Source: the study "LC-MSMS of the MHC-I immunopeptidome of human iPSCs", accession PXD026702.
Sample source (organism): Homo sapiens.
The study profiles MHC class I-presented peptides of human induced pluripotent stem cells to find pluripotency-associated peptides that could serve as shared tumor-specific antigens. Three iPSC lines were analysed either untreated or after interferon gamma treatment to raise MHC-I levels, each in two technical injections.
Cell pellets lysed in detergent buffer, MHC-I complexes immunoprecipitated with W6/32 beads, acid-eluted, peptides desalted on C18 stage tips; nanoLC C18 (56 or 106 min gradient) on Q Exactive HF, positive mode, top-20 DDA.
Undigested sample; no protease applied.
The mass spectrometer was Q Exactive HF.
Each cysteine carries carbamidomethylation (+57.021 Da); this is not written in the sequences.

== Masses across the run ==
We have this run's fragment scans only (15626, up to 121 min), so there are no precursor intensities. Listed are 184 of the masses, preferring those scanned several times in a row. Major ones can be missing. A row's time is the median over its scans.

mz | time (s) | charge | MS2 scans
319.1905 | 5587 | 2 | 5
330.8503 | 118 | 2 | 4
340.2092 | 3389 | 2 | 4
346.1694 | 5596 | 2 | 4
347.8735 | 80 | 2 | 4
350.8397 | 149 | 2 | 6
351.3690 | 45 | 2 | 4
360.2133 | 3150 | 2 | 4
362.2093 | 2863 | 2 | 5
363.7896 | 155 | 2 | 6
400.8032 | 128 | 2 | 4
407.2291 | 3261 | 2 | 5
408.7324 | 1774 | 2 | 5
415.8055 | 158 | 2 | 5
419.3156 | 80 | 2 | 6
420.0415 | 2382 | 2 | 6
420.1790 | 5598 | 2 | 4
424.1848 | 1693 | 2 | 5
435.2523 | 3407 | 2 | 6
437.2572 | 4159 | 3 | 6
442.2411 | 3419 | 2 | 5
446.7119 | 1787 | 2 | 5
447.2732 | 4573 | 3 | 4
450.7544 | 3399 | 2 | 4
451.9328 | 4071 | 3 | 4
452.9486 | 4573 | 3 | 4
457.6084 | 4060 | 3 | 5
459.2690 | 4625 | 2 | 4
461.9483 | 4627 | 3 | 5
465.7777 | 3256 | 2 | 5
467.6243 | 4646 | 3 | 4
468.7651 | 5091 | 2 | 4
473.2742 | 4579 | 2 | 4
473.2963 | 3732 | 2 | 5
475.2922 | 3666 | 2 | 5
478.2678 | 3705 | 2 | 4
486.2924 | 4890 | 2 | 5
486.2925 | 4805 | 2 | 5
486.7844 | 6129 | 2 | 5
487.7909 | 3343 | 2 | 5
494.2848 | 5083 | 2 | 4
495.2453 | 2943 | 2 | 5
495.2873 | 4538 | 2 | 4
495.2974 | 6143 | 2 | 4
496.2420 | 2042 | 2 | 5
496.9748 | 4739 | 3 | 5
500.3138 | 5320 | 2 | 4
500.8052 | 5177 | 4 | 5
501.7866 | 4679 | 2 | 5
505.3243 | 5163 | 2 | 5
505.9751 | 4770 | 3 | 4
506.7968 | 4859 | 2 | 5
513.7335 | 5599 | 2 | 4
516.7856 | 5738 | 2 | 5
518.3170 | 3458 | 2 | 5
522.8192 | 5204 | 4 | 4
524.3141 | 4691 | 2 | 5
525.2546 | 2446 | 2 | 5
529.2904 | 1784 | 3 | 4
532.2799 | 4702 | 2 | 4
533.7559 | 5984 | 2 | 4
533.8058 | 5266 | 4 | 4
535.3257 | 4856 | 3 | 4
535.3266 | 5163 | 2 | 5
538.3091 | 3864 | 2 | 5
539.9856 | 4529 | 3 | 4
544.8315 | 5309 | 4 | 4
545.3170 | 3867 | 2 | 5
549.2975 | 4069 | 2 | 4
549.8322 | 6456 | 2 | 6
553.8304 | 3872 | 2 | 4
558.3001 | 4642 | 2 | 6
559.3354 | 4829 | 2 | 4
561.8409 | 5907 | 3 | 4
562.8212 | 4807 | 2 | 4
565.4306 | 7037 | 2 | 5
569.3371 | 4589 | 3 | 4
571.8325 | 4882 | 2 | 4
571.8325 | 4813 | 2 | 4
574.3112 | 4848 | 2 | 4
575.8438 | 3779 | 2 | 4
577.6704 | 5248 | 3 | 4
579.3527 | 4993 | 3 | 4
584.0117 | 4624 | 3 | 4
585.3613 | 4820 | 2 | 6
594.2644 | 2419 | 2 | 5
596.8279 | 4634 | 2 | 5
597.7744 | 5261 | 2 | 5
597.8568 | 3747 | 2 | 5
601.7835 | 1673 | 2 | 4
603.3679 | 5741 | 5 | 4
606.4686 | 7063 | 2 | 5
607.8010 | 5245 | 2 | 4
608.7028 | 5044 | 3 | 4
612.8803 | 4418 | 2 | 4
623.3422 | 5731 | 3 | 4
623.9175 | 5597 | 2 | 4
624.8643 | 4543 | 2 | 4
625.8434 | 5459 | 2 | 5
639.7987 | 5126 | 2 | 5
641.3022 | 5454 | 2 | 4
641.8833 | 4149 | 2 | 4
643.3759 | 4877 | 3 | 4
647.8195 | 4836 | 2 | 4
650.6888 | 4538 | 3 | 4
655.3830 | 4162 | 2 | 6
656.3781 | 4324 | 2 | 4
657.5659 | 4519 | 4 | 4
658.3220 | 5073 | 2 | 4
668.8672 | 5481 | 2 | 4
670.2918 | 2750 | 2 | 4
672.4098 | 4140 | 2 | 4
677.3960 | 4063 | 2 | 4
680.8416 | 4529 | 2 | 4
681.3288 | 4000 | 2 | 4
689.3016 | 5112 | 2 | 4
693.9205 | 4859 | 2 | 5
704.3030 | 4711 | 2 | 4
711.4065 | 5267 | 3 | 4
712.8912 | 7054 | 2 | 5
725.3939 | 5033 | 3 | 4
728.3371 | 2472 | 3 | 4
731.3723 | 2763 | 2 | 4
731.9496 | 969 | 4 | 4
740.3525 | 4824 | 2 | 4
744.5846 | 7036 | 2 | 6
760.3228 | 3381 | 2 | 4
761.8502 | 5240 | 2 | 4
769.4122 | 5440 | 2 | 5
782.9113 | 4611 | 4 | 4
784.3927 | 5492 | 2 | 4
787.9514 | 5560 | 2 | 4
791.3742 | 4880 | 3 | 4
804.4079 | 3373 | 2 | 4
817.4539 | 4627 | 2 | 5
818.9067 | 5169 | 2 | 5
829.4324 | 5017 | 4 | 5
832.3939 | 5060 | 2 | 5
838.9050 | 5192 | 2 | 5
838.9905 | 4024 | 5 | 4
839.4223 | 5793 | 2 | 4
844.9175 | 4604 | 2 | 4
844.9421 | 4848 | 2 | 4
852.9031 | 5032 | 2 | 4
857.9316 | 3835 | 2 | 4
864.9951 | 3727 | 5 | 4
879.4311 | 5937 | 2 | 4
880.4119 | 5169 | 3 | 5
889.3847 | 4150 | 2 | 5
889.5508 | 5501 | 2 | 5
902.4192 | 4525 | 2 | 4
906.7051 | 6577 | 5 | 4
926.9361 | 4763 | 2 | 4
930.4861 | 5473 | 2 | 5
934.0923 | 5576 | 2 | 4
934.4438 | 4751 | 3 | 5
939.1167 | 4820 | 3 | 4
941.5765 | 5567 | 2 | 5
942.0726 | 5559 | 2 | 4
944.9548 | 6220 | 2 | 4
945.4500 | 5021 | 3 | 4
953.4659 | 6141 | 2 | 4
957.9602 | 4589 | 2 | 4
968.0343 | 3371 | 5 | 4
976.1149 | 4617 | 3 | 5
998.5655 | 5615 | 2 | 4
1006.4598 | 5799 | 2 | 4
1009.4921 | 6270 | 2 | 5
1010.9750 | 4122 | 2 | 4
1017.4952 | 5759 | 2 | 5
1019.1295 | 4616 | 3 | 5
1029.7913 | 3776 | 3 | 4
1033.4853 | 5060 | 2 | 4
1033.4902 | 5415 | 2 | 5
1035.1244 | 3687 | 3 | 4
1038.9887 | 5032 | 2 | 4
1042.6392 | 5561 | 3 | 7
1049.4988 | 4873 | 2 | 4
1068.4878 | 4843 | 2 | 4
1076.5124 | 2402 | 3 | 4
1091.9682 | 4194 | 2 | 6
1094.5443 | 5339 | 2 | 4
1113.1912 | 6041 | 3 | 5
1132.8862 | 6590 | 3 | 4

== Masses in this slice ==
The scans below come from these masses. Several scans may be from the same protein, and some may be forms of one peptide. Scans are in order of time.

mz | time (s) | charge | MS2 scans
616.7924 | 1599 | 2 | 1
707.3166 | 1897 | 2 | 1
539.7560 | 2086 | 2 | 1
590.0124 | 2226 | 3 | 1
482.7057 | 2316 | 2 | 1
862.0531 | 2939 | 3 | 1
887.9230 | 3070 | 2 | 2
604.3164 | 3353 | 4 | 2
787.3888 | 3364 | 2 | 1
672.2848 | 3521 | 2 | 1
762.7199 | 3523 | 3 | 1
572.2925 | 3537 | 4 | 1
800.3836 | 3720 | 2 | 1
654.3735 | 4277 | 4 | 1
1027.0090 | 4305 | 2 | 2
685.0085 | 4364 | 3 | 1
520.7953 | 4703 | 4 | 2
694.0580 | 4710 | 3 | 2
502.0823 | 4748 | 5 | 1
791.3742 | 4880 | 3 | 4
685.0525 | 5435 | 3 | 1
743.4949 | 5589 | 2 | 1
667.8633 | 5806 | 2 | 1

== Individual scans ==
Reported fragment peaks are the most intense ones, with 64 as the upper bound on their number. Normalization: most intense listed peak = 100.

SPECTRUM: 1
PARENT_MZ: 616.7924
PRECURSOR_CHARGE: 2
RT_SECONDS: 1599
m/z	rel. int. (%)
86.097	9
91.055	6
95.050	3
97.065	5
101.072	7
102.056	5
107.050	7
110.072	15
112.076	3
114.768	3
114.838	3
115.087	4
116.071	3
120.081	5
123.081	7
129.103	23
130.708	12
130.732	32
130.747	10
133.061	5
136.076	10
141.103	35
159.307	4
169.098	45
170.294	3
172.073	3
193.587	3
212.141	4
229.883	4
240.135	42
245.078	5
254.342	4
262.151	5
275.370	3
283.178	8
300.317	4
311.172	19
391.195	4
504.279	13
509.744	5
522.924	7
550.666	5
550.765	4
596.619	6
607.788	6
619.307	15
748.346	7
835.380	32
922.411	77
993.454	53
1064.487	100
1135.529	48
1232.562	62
Suggested sequence: PAAASSEDIERS (99%)
Assigned peaks:
y10 1064.487
y8 922.411
y9 993.454
y11 1135.529
b2 169.098
b3 240.135
a2 141.103
y7 835.380
b4 311.172
y5 619.307
y4 504.279
imm. L/I 86.097
a4 283.178
y6 748.346
prec-H2O++ 607.788
y2 262.151
imm. E 102.056
internal-ED 245.078
a3 212.141
y3 391.195

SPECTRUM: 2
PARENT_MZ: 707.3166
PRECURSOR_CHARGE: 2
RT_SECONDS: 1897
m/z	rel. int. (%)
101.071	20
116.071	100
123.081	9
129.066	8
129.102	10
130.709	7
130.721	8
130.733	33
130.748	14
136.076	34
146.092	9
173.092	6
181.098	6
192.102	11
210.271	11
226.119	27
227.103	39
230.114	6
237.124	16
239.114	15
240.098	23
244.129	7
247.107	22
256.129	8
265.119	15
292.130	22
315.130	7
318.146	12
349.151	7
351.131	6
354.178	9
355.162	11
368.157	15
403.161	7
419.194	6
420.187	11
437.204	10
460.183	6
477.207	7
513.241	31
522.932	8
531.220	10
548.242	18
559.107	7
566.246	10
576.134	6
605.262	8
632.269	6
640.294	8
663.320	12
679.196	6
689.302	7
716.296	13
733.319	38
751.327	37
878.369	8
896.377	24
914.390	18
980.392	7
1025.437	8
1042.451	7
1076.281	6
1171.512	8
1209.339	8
Suggested sequence: YTATEGQYQQQP (99%)
Assigned peaks:
y1 116.071
y2-NH3 227.103
b7-H2O 733.319
b7 751.327
imm. Y 136.076
y2-H2O 226.119
b8-H2O 896.377
internal-QY 292.130
b2-H2O 247.107
imm. Q 101.071
b8 914.390
b5-H2O 548.242
a2 237.124
b2 265.119
b3-H2O 318.146
internal-QYQ 420.187
y3-NH3 355.162
b4 437.204
b5 566.246
y3-H2O 354.178
b6-H2O 605.262
y2 244.129
internal-EGQ 315.130
internal-GQY 349.151
b9 1042.451
internal-GQYQ 477.207
b4-H2O 419.194
internal-TA 173.092

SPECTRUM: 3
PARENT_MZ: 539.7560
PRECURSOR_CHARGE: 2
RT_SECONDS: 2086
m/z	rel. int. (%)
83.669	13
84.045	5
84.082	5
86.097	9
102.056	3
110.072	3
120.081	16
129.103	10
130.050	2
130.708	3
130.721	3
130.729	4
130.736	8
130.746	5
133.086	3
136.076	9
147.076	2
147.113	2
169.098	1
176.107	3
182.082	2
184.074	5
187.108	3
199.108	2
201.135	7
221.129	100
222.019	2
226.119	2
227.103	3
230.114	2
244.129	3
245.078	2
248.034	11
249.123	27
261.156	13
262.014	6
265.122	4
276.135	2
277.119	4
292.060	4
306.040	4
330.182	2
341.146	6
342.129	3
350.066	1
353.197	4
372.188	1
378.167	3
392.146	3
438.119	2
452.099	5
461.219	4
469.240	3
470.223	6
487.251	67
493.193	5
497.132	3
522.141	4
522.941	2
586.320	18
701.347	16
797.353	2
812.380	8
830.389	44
Suggested sequence: TFEDVPENK (99%)
Assigned peaks:
a2 221.129
y4 487.251
y7 830.389
b2 249.123
y5 586.320
y6 701.347
imm. F 120.081
y2 261.156
y1-H2O 129.103
y7-H2O 812.380
internal-PEN 341.146
y4-NH3 470.223
b4 493.193
imm. E-H2O 84.045
imm. K-NH3 84.082
internal-FE 277.119
imm. E 102.056
internal-PE 227.103
y4++ 244.129
y4-H2O 469.240
b3 378.167
internal-FED 392.146
internal-ED 245.078
y1 147.113
internal-PE-CO 199.108
y3-H2O 372.188

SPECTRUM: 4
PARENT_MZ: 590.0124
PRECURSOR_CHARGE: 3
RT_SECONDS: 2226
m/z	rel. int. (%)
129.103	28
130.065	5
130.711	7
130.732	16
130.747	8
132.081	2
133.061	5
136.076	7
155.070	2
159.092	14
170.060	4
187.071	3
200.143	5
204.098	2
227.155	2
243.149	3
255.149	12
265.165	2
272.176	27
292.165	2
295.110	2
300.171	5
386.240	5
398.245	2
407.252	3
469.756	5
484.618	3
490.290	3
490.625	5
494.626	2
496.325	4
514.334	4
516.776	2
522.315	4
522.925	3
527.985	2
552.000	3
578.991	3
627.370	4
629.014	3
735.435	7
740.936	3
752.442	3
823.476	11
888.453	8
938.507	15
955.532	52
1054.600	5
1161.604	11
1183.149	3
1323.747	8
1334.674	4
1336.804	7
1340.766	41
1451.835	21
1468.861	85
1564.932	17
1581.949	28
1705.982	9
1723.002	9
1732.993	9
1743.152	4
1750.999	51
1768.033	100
Suggested sequence: WLKSAKVPERKLQAN (99%)
Assigned peaks:
prec 1768.033
y13 1468.861
y8 955.532
y12 1340.766
y14 1581.949
a2 272.176
y13-NH3 1451.835
b13 1564.932
y8-NH3 938.507
imm. W 159.092
y12-NH3 1323.747
internal-SAKV 386.240
y1 133.061
y8-NH3++ 469.756
b2 300.171
y9 1054.600
y11++ 627.370
internal-PERKLQ 752.442
y13+++ 490.290
y2-NH3 187.071
b7++ 407.252
y2 204.098
y14+++ 527.985
b7-H2O++ 398.245

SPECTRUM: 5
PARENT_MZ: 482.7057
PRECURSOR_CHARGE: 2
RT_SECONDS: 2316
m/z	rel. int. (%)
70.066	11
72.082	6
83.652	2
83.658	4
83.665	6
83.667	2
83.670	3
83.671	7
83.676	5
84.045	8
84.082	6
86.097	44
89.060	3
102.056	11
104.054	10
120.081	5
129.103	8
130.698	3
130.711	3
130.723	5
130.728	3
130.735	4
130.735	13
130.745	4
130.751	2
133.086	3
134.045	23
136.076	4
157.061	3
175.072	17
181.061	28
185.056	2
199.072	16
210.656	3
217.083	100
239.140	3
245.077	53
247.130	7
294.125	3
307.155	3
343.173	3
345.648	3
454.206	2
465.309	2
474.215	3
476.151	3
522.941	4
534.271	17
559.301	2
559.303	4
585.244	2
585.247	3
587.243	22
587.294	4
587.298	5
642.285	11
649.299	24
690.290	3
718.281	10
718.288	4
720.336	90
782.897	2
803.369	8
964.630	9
Suggested sequence: DEADRMLD (80%) or DEADRMID (20%)
I/L variants: identical fragment masses.
Assigned peaks (top candidate):
a2 217.083
y6 720.336
b2 245.077
imm. L/I 86.097
y5 649.299
y1 134.045
b5 587.243
y4 534.271
imm. E 102.056
imm. M 104.054
b6 718.281
imm. E-H2O 84.045
y2 247.130
b5++ 294.125
internal-ADRM 474.215
a6 690.290
internal-ADR 343.173

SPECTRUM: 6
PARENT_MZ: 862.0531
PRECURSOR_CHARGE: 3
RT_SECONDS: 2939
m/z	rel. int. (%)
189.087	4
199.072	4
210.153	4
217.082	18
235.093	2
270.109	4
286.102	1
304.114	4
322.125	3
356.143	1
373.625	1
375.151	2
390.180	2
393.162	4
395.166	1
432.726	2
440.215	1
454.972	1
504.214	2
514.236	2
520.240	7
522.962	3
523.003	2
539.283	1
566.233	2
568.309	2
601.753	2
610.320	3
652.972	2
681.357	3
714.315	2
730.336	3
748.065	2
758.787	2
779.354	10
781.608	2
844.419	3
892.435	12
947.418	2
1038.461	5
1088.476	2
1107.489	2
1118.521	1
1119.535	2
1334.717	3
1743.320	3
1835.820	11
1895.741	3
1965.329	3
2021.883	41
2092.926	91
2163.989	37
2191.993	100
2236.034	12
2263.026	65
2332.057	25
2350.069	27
Suggested sequence: FTRMQDIPEETESRDGEAVASES (90%)
Assigned peaks:
b19 2191.993
b18 2092.926
b20 2263.026
b17 2021.883
a19 2163.989
b21 2350.069
b21-H2O 2332.057
y2-H2O 217.082
b7 892.435
b15 1835.820
b6 779.354
b18-NH3++ 1038.461
y3-H2O 304.114
y4 393.162
b12-H2O++ 730.336
y3 322.125
y2 235.093
y11 1107.489
y4-H2O 375.151
b6++ 390.180
internal-PEE 356.143
b9 1118.521

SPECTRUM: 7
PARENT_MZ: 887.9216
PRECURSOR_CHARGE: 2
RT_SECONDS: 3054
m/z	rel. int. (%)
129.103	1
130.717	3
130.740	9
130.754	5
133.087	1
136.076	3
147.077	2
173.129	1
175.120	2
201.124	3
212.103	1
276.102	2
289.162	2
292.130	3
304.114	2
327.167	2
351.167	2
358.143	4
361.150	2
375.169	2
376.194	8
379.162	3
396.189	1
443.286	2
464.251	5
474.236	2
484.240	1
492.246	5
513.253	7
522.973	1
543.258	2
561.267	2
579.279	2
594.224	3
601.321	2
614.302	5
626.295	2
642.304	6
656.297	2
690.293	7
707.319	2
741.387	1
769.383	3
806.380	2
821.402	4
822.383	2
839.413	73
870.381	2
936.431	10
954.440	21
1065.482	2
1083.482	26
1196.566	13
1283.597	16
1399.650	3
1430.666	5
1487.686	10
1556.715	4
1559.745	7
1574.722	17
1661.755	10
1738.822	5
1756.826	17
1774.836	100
Suggested sequence: not identified

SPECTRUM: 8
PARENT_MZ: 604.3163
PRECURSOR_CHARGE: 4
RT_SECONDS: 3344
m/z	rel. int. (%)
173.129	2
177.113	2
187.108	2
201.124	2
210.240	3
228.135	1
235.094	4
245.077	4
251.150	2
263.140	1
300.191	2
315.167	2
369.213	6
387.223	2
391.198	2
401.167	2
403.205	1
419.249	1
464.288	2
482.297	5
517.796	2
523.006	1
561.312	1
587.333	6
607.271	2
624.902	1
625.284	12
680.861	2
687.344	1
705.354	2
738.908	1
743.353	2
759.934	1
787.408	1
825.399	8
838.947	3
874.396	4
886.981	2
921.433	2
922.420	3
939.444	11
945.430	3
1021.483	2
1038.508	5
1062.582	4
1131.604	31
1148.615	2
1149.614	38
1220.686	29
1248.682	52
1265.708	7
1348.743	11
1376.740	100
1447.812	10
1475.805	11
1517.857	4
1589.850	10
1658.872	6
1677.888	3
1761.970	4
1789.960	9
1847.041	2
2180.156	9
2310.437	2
Suggested sequence: KRGSYRGGSISVQVNSIKFDSE (90%)
Assigned peaks:
b13 1376.740
b12 1248.682
b11 1149.614
b11-H2O 1131.604
a12 1220.686
y5 625.284
y8 939.444
b14 1475.805
a13 1348.743
b15 1589.850
a14 1447.812
b20 2180.156
b17 1789.960
y7 825.399
b16-H2O 1658.872
y9 1038.508
a17 1761.970
y2 235.094
b10 1062.582
y8-NH3 922.420
b16++ 838.947
y5-H2O 607.271
internal-SV 187.108
b17-NH3++ 886.981
internal-SVQ 315.167
internal-SI-CO 173.129
internal-SI 201.124
internal-SISV 387.223
y8-H2O 921.433
y9-NH3 1021.483
internal-KFD 391.198
internal-ISV 300.191
internal-VQ 228.135

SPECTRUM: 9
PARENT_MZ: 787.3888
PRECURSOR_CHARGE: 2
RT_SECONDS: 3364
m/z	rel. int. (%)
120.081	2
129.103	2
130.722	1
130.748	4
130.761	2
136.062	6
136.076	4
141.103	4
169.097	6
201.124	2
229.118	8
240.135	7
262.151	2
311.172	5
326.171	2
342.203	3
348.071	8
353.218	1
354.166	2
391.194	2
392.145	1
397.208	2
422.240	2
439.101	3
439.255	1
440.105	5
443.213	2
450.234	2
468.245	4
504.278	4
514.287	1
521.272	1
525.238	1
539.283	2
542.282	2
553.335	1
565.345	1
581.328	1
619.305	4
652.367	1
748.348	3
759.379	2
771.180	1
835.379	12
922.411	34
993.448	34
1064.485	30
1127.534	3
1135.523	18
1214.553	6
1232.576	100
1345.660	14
Relative to scan 1, the neutral mass is about 341.19 Da heavier. Shared peaks include that scan's y4, y5, y6, y7, y8, y9, y10 and y11. Moved by the same mass: scan 1's b3 to 581.328 (b6 here), b4 to 652.367 (b7 here).
Suggested sequence: LDLPAAASSEDIERS (99%)
Assigned peaks:
y12 1232.576
y8 922.411
y9 993.448
y10 1064.485
y11 1135.523
y13 1345.660
y7 835.379
b2 229.118
internal-PAA 240.135
internal-PA 169.097
internal-PAAA 311.172
y5 619.305
y4 504.278
internal-PA-CO 141.103
y6 748.348
b3 342.203
internal-DLPA 397.208
y2 262.151
a2 201.124
y3 391.194
internal-DLP 326.171
a6 553.335
b6 581.328
b4 439.255
internal-LPAA 353.218
b7 652.367

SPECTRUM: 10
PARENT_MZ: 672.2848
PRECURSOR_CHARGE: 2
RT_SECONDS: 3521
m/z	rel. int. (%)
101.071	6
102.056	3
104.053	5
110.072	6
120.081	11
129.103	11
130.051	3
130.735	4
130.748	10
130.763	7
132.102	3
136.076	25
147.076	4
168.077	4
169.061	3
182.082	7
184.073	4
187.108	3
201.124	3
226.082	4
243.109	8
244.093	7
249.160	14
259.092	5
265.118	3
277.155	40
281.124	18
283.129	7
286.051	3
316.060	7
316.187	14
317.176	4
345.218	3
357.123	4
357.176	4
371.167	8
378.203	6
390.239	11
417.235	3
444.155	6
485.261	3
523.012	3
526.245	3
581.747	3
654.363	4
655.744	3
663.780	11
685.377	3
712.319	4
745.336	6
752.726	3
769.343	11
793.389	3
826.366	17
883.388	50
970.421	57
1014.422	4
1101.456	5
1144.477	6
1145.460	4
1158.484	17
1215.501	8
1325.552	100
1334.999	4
Suggested sequence: QGGMSGGGWRGMY (99%)
Assigned peaks:
y9 970.421
y8 883.388
imm. Y 136.076
y7 826.366
y11 1158.484
y6 769.343
b3 243.109
y12 1215.501
y1 182.082
b12-H2O 1144.477
a1 101.071
b5-NH3 444.155
y10 1101.456
imm. M 104.053
b4-NH3 357.123
b11-NH3 1014.422
y5 712.319
b3-NH3 226.082
b12-NH3 1145.460
b2-H2O 168.077
y4 526.245
b12++ 581.747
b2-NH3 169.061

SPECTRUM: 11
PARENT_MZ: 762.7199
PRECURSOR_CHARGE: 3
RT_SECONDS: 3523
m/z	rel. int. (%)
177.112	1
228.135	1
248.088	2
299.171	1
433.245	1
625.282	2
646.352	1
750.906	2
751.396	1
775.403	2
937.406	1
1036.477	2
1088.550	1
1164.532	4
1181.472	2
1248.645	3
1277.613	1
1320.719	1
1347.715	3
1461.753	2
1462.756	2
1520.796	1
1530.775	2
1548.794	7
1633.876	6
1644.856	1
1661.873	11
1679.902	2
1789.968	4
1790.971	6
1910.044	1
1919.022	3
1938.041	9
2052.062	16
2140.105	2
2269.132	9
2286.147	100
Relative to scan 8, this peptide measures about 128.10 Da lighter. The peaks in common include that scan's y5. Moved by the same mass: scan 8's b13 to 1248.645 (b12 here), b14 to 1347.715 (b13 here), b15 to 1461.753 (b14 here), b17 to 1661.873 (b16 here), b20 to 2052.062 (b19 here).
Suggested sequence: RGSYRGGSISVQVNSIKFDSE (90%)
Assigned peaks:
prec 2286.147
b19 2052.062
b16 1661.873
b15 1548.794
b17 M+1 1790.971
a16 1633.876
b17 1789.968
b18-H2O 1919.022
b12 1248.645
b13 1347.715
b14 M+1 1462.756
b14 1461.753
y5 625.282
b15-H2O 1530.775
a15 1520.796
b16-NH3 1644.856

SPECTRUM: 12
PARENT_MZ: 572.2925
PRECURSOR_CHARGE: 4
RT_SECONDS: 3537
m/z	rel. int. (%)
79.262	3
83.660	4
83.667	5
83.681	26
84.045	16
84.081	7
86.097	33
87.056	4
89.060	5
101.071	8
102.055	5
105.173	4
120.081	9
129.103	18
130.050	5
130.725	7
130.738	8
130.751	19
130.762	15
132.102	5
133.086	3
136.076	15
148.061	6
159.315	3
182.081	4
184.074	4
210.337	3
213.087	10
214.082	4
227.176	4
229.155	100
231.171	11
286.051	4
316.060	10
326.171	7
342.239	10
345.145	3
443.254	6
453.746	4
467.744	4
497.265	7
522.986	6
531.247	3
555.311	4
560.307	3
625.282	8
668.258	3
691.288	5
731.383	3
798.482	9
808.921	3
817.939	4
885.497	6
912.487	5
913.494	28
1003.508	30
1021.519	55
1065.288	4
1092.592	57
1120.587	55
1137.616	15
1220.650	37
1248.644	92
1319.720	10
Relative to scan 8, this peptide measures about 128.10 Da lighter. The peaks in common include scan 8's y5. Moved by the same mass: scan 8's b11 to 1021.519 (b10 here), b12 to 1120.587 (b11 here), b13 to 1248.644 (b12 here).
Suggested sequence: RGSYRGGSISVQVNSIKFDSE (90%)
Assigned peaks:
b12 1248.644
a11 1092.592
b11 1120.587
b10 1021.519
a12 1220.650
imm. L/I 86.097
b10-H2O 1003.508
imm. E-H2O 84.045
imm. Y 136.076
imm. F 120.081
y5 625.282
imm. Q 101.071
imm. K-NH3 84.081
y1 148.061
imm. E 102.055
y1-H2O 130.050
imm. N 87.056
b9++ 467.744
b14++ 731.383

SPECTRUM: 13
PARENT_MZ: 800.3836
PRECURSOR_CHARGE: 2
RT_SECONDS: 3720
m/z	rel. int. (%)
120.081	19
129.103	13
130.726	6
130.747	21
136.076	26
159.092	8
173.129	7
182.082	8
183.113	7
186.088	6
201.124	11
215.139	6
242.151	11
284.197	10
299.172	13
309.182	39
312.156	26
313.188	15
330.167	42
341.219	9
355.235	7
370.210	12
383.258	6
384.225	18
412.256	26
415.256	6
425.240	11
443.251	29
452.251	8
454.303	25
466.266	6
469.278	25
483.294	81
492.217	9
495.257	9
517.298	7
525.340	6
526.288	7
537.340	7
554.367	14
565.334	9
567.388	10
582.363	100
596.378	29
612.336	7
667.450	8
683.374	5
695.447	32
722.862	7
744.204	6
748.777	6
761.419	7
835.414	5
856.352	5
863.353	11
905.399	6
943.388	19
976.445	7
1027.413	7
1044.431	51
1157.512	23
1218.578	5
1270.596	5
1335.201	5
Suggested sequence: ISELLTSDDMKNAY (99%)
Assigned peaks:
y9 1044.431
b3 330.167
b4 443.251
b3-H2O 312.156
imm. Y 136.076
y10 1157.512
y8 943.388
b2 201.124
b4-H2O 425.240
y4 495.257
y1 182.082
y9-NH3 1027.413
b2-H2O 183.113
a2 173.129
a4 415.256
y11 1270.596
y7 856.352

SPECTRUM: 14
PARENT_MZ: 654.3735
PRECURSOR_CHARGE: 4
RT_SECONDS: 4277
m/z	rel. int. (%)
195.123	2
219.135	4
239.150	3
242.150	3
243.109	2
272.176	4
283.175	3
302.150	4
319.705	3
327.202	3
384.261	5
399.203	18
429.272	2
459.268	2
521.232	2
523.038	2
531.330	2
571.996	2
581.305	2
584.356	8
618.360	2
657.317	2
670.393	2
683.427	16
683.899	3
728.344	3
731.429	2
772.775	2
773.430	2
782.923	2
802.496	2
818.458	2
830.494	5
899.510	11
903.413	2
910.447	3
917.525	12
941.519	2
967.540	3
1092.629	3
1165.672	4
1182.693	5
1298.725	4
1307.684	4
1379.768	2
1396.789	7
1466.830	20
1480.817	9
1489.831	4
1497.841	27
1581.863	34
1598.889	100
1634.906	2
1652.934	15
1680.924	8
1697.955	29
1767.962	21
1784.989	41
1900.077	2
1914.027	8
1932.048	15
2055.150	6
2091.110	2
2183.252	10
Suggested sequence: WLKGVVFSVTTVDLKRKPADLQN (99%)
Assigned peaks:
y14 1598.889
y16 1784.989
y14-NH3 1581.863
y15 1697.955
y13 1497.841
y16-NH3 1767.962
b6 683.427
y17 1932.048
b8 917.525
b8-H2O 899.510
y13-NH3 1480.817
y15-NH3 1680.924
b5 584.356
y17-H2O 1914.027
y12 1396.789
y10 1182.693
b7 830.494
internal-KGVV 384.261
y10-NH3 1165.672
a2 272.176
internal-LQ 242.150
y6 657.317
y12-NH3 1379.768
b14++ 773.430
y8 941.519
a7 802.496
y2-H2O 243.109
b8++ 459.268

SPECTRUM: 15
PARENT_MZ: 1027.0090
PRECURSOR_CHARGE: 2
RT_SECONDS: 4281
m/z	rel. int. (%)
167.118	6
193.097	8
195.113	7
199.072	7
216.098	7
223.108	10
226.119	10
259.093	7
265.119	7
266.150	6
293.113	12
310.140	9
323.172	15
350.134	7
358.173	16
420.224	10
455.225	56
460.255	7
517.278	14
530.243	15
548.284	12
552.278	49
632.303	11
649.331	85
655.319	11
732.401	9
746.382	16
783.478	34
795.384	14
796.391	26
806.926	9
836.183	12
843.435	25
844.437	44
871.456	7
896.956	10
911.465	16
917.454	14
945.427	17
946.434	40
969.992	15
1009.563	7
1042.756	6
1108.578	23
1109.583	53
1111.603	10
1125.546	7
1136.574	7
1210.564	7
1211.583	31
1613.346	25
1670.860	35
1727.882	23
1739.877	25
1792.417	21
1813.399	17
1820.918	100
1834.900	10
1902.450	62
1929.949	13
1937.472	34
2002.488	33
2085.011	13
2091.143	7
Suggested sequence: GVAGMPPFGMPPAPPPPPPQN (90%)
Assigned peaks:
y6 649.331
y4 455.225
y5 552.278
y8 843.435
y11 1108.578
b10 945.427
y7 746.382
y3 358.173
internal-PPFGM 530.243
internal-PPQ 323.172
internal-PPPPQ 517.278
y6-NH3 632.303
internal-PPPQ 420.224
internal-PPAPP 460.255
b13 1210.564
internal-PPA 266.150

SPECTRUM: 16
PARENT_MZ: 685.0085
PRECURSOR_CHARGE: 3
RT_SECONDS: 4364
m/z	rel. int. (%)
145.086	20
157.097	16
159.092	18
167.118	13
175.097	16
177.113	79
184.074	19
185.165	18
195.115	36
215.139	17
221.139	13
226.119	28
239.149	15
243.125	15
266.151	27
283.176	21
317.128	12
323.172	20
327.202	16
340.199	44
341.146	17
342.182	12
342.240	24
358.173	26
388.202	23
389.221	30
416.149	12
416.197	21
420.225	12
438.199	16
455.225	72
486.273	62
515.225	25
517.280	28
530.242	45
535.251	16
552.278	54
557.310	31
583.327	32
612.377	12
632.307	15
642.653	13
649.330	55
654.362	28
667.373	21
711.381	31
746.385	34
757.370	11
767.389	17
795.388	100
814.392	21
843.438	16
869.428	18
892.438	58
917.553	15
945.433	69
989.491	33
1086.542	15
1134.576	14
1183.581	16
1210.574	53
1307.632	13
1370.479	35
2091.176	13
Same neutral mass as scan 15, at another charge. Shared peaks include that scan's b10, b13, y3, y4, y5, y6, y7 and y8.
Suggested sequence: GVAGMPPFGMPPAPPPPPPQN (99%)
Assigned peaks:
y4 455.225
b10 945.433
internal-PPPPP 486.273
y6 649.330
y5 552.278
b13 1210.574
internal-PPFGM 530.242
y7 746.385
internal-PPPPPP 583.327
internal-PPAPPP 557.310
internal-PPPP 389.221
internal-PPPPQ 517.280
internal-PPA 266.151
y3 358.173
a5 388.202
b5 416.197
b9 814.392
internal-PPQ 323.172
y3-NH3 341.146
y5-NH3 535.251
y8 843.438
y4-NH3 438.199
b2 157.097
y6-NH3 632.307
b14 1307.632
internal-PPF 342.182
internal-PPPQ 420.225
b8 757.370

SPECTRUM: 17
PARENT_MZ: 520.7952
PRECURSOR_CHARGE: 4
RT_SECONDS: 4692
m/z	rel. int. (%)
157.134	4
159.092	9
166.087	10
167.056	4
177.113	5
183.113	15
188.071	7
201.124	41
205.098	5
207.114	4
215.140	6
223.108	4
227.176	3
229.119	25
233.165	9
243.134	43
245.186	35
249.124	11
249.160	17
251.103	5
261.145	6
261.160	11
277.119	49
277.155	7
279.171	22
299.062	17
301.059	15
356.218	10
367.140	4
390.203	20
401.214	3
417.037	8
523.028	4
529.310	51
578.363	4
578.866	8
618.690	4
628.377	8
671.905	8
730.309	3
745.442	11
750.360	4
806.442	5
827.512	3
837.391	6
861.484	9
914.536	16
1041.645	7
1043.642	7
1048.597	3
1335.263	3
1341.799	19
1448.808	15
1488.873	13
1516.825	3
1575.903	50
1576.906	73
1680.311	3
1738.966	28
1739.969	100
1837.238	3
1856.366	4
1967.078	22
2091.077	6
Suggested sequence: LDIYSFWLKSAKVPERK (99%)
Assigned peaks:
y13 M+1 1576.906
y4 529.310
y13 1575.903
a2 201.124
y14 1738.966
b2 229.119
y16 1967.078
y11 1341.799
y8 914.536
y12 1488.873
imm. W 159.092
y5 628.377
y10++ 578.363
y7 827.512

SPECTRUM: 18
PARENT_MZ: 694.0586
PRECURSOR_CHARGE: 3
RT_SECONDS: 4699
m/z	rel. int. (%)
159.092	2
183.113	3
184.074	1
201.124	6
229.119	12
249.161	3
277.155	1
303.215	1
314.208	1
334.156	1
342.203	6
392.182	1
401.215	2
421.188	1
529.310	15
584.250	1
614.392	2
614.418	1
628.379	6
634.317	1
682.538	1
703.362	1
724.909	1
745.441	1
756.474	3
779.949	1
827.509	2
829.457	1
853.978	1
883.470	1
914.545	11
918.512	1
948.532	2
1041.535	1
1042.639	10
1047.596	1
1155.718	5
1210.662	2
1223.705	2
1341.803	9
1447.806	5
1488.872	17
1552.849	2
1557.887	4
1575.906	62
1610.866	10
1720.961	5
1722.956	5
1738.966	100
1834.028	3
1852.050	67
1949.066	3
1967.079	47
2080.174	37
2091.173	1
Same neutral mass as scan 17, at another charge and at about the same time. Shared peaks include that scan's y5, y7, y8, y11, y12, y13, y14 and y16.
Suggested sequence: LDIYSFWLKSAKVPERK (99%)
Assigned peaks:
y14 1738.966
y15 1852.050
y13 1575.906
y16 1967.079
prec 2080.174
y12 1488.872
y4 529.310
b2 229.119
y8 914.545
y9 1042.639
y11 1341.803
a2 201.124
b3 342.203
y5 628.379
y10 1155.718
y14-H2O 1720.961
y13-H2O 1557.887
y6 756.474
y16-H2O 1949.066
internal-IY-CO 249.161
y15-H2O 1834.028
y7 827.509
imm. W 159.092
internal-SFW 421.188
a3 314.208
internal-IY 277.155
y2 303.215
y13-NH3++ 779.949
internal-FW 334.156
internal-DIY 392.182
internal-YSFW 584.250

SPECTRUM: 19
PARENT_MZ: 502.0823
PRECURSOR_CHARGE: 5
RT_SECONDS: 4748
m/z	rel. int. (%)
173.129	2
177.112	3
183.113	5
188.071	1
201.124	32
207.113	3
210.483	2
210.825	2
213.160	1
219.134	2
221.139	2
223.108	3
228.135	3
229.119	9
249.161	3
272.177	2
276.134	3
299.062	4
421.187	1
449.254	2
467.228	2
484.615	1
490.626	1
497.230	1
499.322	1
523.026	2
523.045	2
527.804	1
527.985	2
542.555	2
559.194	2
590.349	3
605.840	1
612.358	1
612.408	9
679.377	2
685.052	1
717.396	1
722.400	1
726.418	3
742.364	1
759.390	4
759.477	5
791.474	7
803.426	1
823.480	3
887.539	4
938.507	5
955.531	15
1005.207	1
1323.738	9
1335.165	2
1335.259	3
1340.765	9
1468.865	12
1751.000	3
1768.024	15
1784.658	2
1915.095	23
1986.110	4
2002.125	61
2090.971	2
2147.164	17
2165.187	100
Relative to scan 18, the neutral mass is about 426.22 Da heavier. Shared peaks include that scan's b2. Moved by the same mass: scan 18's y4 to 955.531 (y8 here), y8 to 1340.765 (y12 here), y9 to 1468.865 (y13 here), y11 to 1768.024 (y15 here), y12 to 1915.095 (y16 here).
Suggested sequence: LDIYSFWLKSAKVPERKLQAN (99%)
Assigned peaks:
y18 2165.187
y17 2002.125
a2 201.124
y16 1915.095
y18-H2O 2147.164
y8 955.531
y15 1768.024
y13 1468.865
y12-NH3 1323.738
b2 229.119
y12 1340.765
y14++ 791.474
y8-NH3 938.507
y15-NH3 1751.000
y13-NH3++ 726.418
y14+++ 527.985
y18+++ 722.400
internal-SFW 421.187
y9++ 527.804

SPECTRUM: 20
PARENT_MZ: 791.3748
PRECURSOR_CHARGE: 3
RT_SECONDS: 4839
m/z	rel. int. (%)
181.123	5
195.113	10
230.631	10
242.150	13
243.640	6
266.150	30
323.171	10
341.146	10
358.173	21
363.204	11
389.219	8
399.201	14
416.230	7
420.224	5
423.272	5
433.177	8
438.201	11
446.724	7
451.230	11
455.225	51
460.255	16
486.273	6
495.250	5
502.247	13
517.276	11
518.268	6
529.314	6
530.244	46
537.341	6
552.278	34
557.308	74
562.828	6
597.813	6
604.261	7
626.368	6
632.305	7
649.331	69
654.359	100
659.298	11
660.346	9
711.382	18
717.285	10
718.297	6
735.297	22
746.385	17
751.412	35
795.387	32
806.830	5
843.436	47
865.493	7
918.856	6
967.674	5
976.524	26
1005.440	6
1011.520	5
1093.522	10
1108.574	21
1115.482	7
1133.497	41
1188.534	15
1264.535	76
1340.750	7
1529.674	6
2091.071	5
Against scan 16, the neutral mass is about 319.10 Da heavier. Recurring here: scan 16's y3, y4, y5, y6, y7 and y8. Shifted by that mass: scan 16's b5 to 735.297 (b8 here), b9 to 1133.497 (b12 here), b10 to 1264.535 (b13 here), b13 to 1529.674 (b16 here).
Suggested sequence: MGMGVAGMPPFGMPPAPPPPPPQN (90%)
Assigned peaks:
b13 1264.535
internal-PPAPPP 557.308
y6 649.331
y4 455.225
y8 843.436
internal-PPFGM 530.244
b12 1133.497
y5 552.278
internal-PPA 266.150
b8 735.297
y3 358.173
y11 1108.574
y7 746.385
internal-PPAPP 460.255
internal-PPFG 399.201
internal-PPPPQ 517.276
y4-NH3 438.201
internal-PPAP 363.204
internal-PP 195.113
internal-PPQ 323.171
y3-NH3 341.146
b8-H2O 717.285
internal-PPPP 389.219
b7 604.261
y6-NH3 632.305
b12-H2O 1115.482
internal-PPPPP 486.273
b16 1529.674
y10 1011.520
internal-PPPQ 420.224

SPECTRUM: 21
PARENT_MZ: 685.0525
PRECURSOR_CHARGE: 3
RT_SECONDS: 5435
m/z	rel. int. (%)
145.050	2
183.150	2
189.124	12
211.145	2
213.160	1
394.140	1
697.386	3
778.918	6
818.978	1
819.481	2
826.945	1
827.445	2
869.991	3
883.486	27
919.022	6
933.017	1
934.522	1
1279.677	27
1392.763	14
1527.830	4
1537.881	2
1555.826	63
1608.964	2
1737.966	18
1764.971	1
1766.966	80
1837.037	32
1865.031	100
Suggested sequence: (+42.01)-ADAGIRRVVPSDLYPLVLG (90%)
Assigned peaks:
b17 1865.031
b14 1555.826
a17 1837.037
b12 1279.677
b16++ 883.486
b13 1392.763
y2 189.124
a14 1527.830
b15++ M+1 827.445
internal-PL 211.145
internal-PL-CO 183.150
internal-LV 213.160
b15++ 826.945
b17++ 933.017

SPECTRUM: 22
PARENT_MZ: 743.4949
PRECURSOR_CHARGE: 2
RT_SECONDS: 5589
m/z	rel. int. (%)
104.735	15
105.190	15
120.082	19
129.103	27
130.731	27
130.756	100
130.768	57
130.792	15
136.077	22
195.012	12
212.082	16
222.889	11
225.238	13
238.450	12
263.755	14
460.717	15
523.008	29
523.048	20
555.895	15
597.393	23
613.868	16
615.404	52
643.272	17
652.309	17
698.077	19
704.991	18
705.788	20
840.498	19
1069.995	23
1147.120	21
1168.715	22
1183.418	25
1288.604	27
Suggested sequence: none found

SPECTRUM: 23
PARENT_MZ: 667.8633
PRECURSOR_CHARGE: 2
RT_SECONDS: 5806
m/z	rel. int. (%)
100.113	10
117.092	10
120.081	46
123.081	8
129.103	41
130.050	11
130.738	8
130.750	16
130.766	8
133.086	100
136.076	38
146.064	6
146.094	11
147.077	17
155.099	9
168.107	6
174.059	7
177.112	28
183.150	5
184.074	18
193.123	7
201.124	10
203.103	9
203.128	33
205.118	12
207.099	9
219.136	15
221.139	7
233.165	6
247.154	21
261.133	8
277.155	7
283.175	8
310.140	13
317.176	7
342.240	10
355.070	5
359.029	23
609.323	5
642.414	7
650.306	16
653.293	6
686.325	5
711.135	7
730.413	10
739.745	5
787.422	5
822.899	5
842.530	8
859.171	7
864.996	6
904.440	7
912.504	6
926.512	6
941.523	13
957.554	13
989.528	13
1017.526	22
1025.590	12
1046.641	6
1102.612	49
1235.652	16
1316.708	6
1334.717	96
Suggested sequence: (+42.01)-MDSLRKMLISV (90%)
Assigned peaks:
prec 1334.717
b8 1017.526
a8 989.528
y2 205.118
b1 174.059
b7 904.440
a1 146.064
y9 1046.641
b10++ 609.323

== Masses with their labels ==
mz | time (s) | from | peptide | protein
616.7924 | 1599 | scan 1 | PAAASSEDIERS | GAL
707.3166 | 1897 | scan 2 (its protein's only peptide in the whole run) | YTATEGQYQQQP | LYN (rests on one peptide)
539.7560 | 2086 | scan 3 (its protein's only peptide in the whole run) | TFEDVPENK | ZSCAN10 (rests on one peptide)
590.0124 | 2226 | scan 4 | WLKSAKVPERKLQAN | NOLC1
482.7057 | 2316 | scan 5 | DEADRMLD (I or L uncertain) | DDX5 (or a close relative)
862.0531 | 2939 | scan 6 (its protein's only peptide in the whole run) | FTRMQDIPEETESRDGEAVASES | ARHGEF2 (rests on one peptide)
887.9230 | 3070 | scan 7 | unknown | -
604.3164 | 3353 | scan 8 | KRGSYRGGSISVQVNSIKFDSE | NOLC1
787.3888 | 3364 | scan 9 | LDLPAAASSEDIERS | GAL
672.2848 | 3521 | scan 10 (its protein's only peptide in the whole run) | QGGMSGGGWRGMY | HNRNPH3 (rests on one peptide)
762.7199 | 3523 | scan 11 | RGSYRGGSISVQVNSIKFDSE | NOLC1
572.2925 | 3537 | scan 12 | RGSYRGGSISVQVNSIKFDSE | NOLC1
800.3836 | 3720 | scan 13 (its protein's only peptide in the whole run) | ISELLTSDDMKNAY | FASTKD2 (rests on one peptide)
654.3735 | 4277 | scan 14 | WLKGVVFSVTTVDLKRKPADLQN | CLIC4
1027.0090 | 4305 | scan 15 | GVAGMPPFGMPPAPPPPPPQN | SF1
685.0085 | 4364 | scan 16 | GVAGMPPFGMPPAPPPPPPQN | SF1
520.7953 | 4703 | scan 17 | LDIYSFWLKSAKVPERK | NOLC1
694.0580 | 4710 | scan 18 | LDIYSFWLKSAKVPERK | NOLC1
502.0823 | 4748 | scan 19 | LDIYSFWLKSAKVPERKLQAN | NOLC1
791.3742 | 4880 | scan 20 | MGMGVAGMPPFGMPPAPPPPPPQN | SF1
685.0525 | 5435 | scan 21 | (+42.01)-ADAGIRRVVPSDLYPLVLG | NOLC1
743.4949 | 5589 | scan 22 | unknown | -
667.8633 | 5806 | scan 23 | (+42.01)-MDSLRKMLISV | UQCC3

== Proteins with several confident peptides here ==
- Scans 1 and 9: 2 peptides of Galanin peptides (GAL, P22466). These scans cover residues 109-123 of its 123 residues.
- Scans 4, 8, 11, 12, 17, 18, 19 and 21: 6 peptides of Nucleolar and coiled-body phosphoprotein 1 (NOLC1, Q14978). These scans cover residues 2-20, 51-71 and 678-699 of its 699 residues.
- Scans 15, 16 and 20: 2 peptides of Splicing factor 1 (SF1, Q15637). These scans cover residues 616-639 of its 639 residues.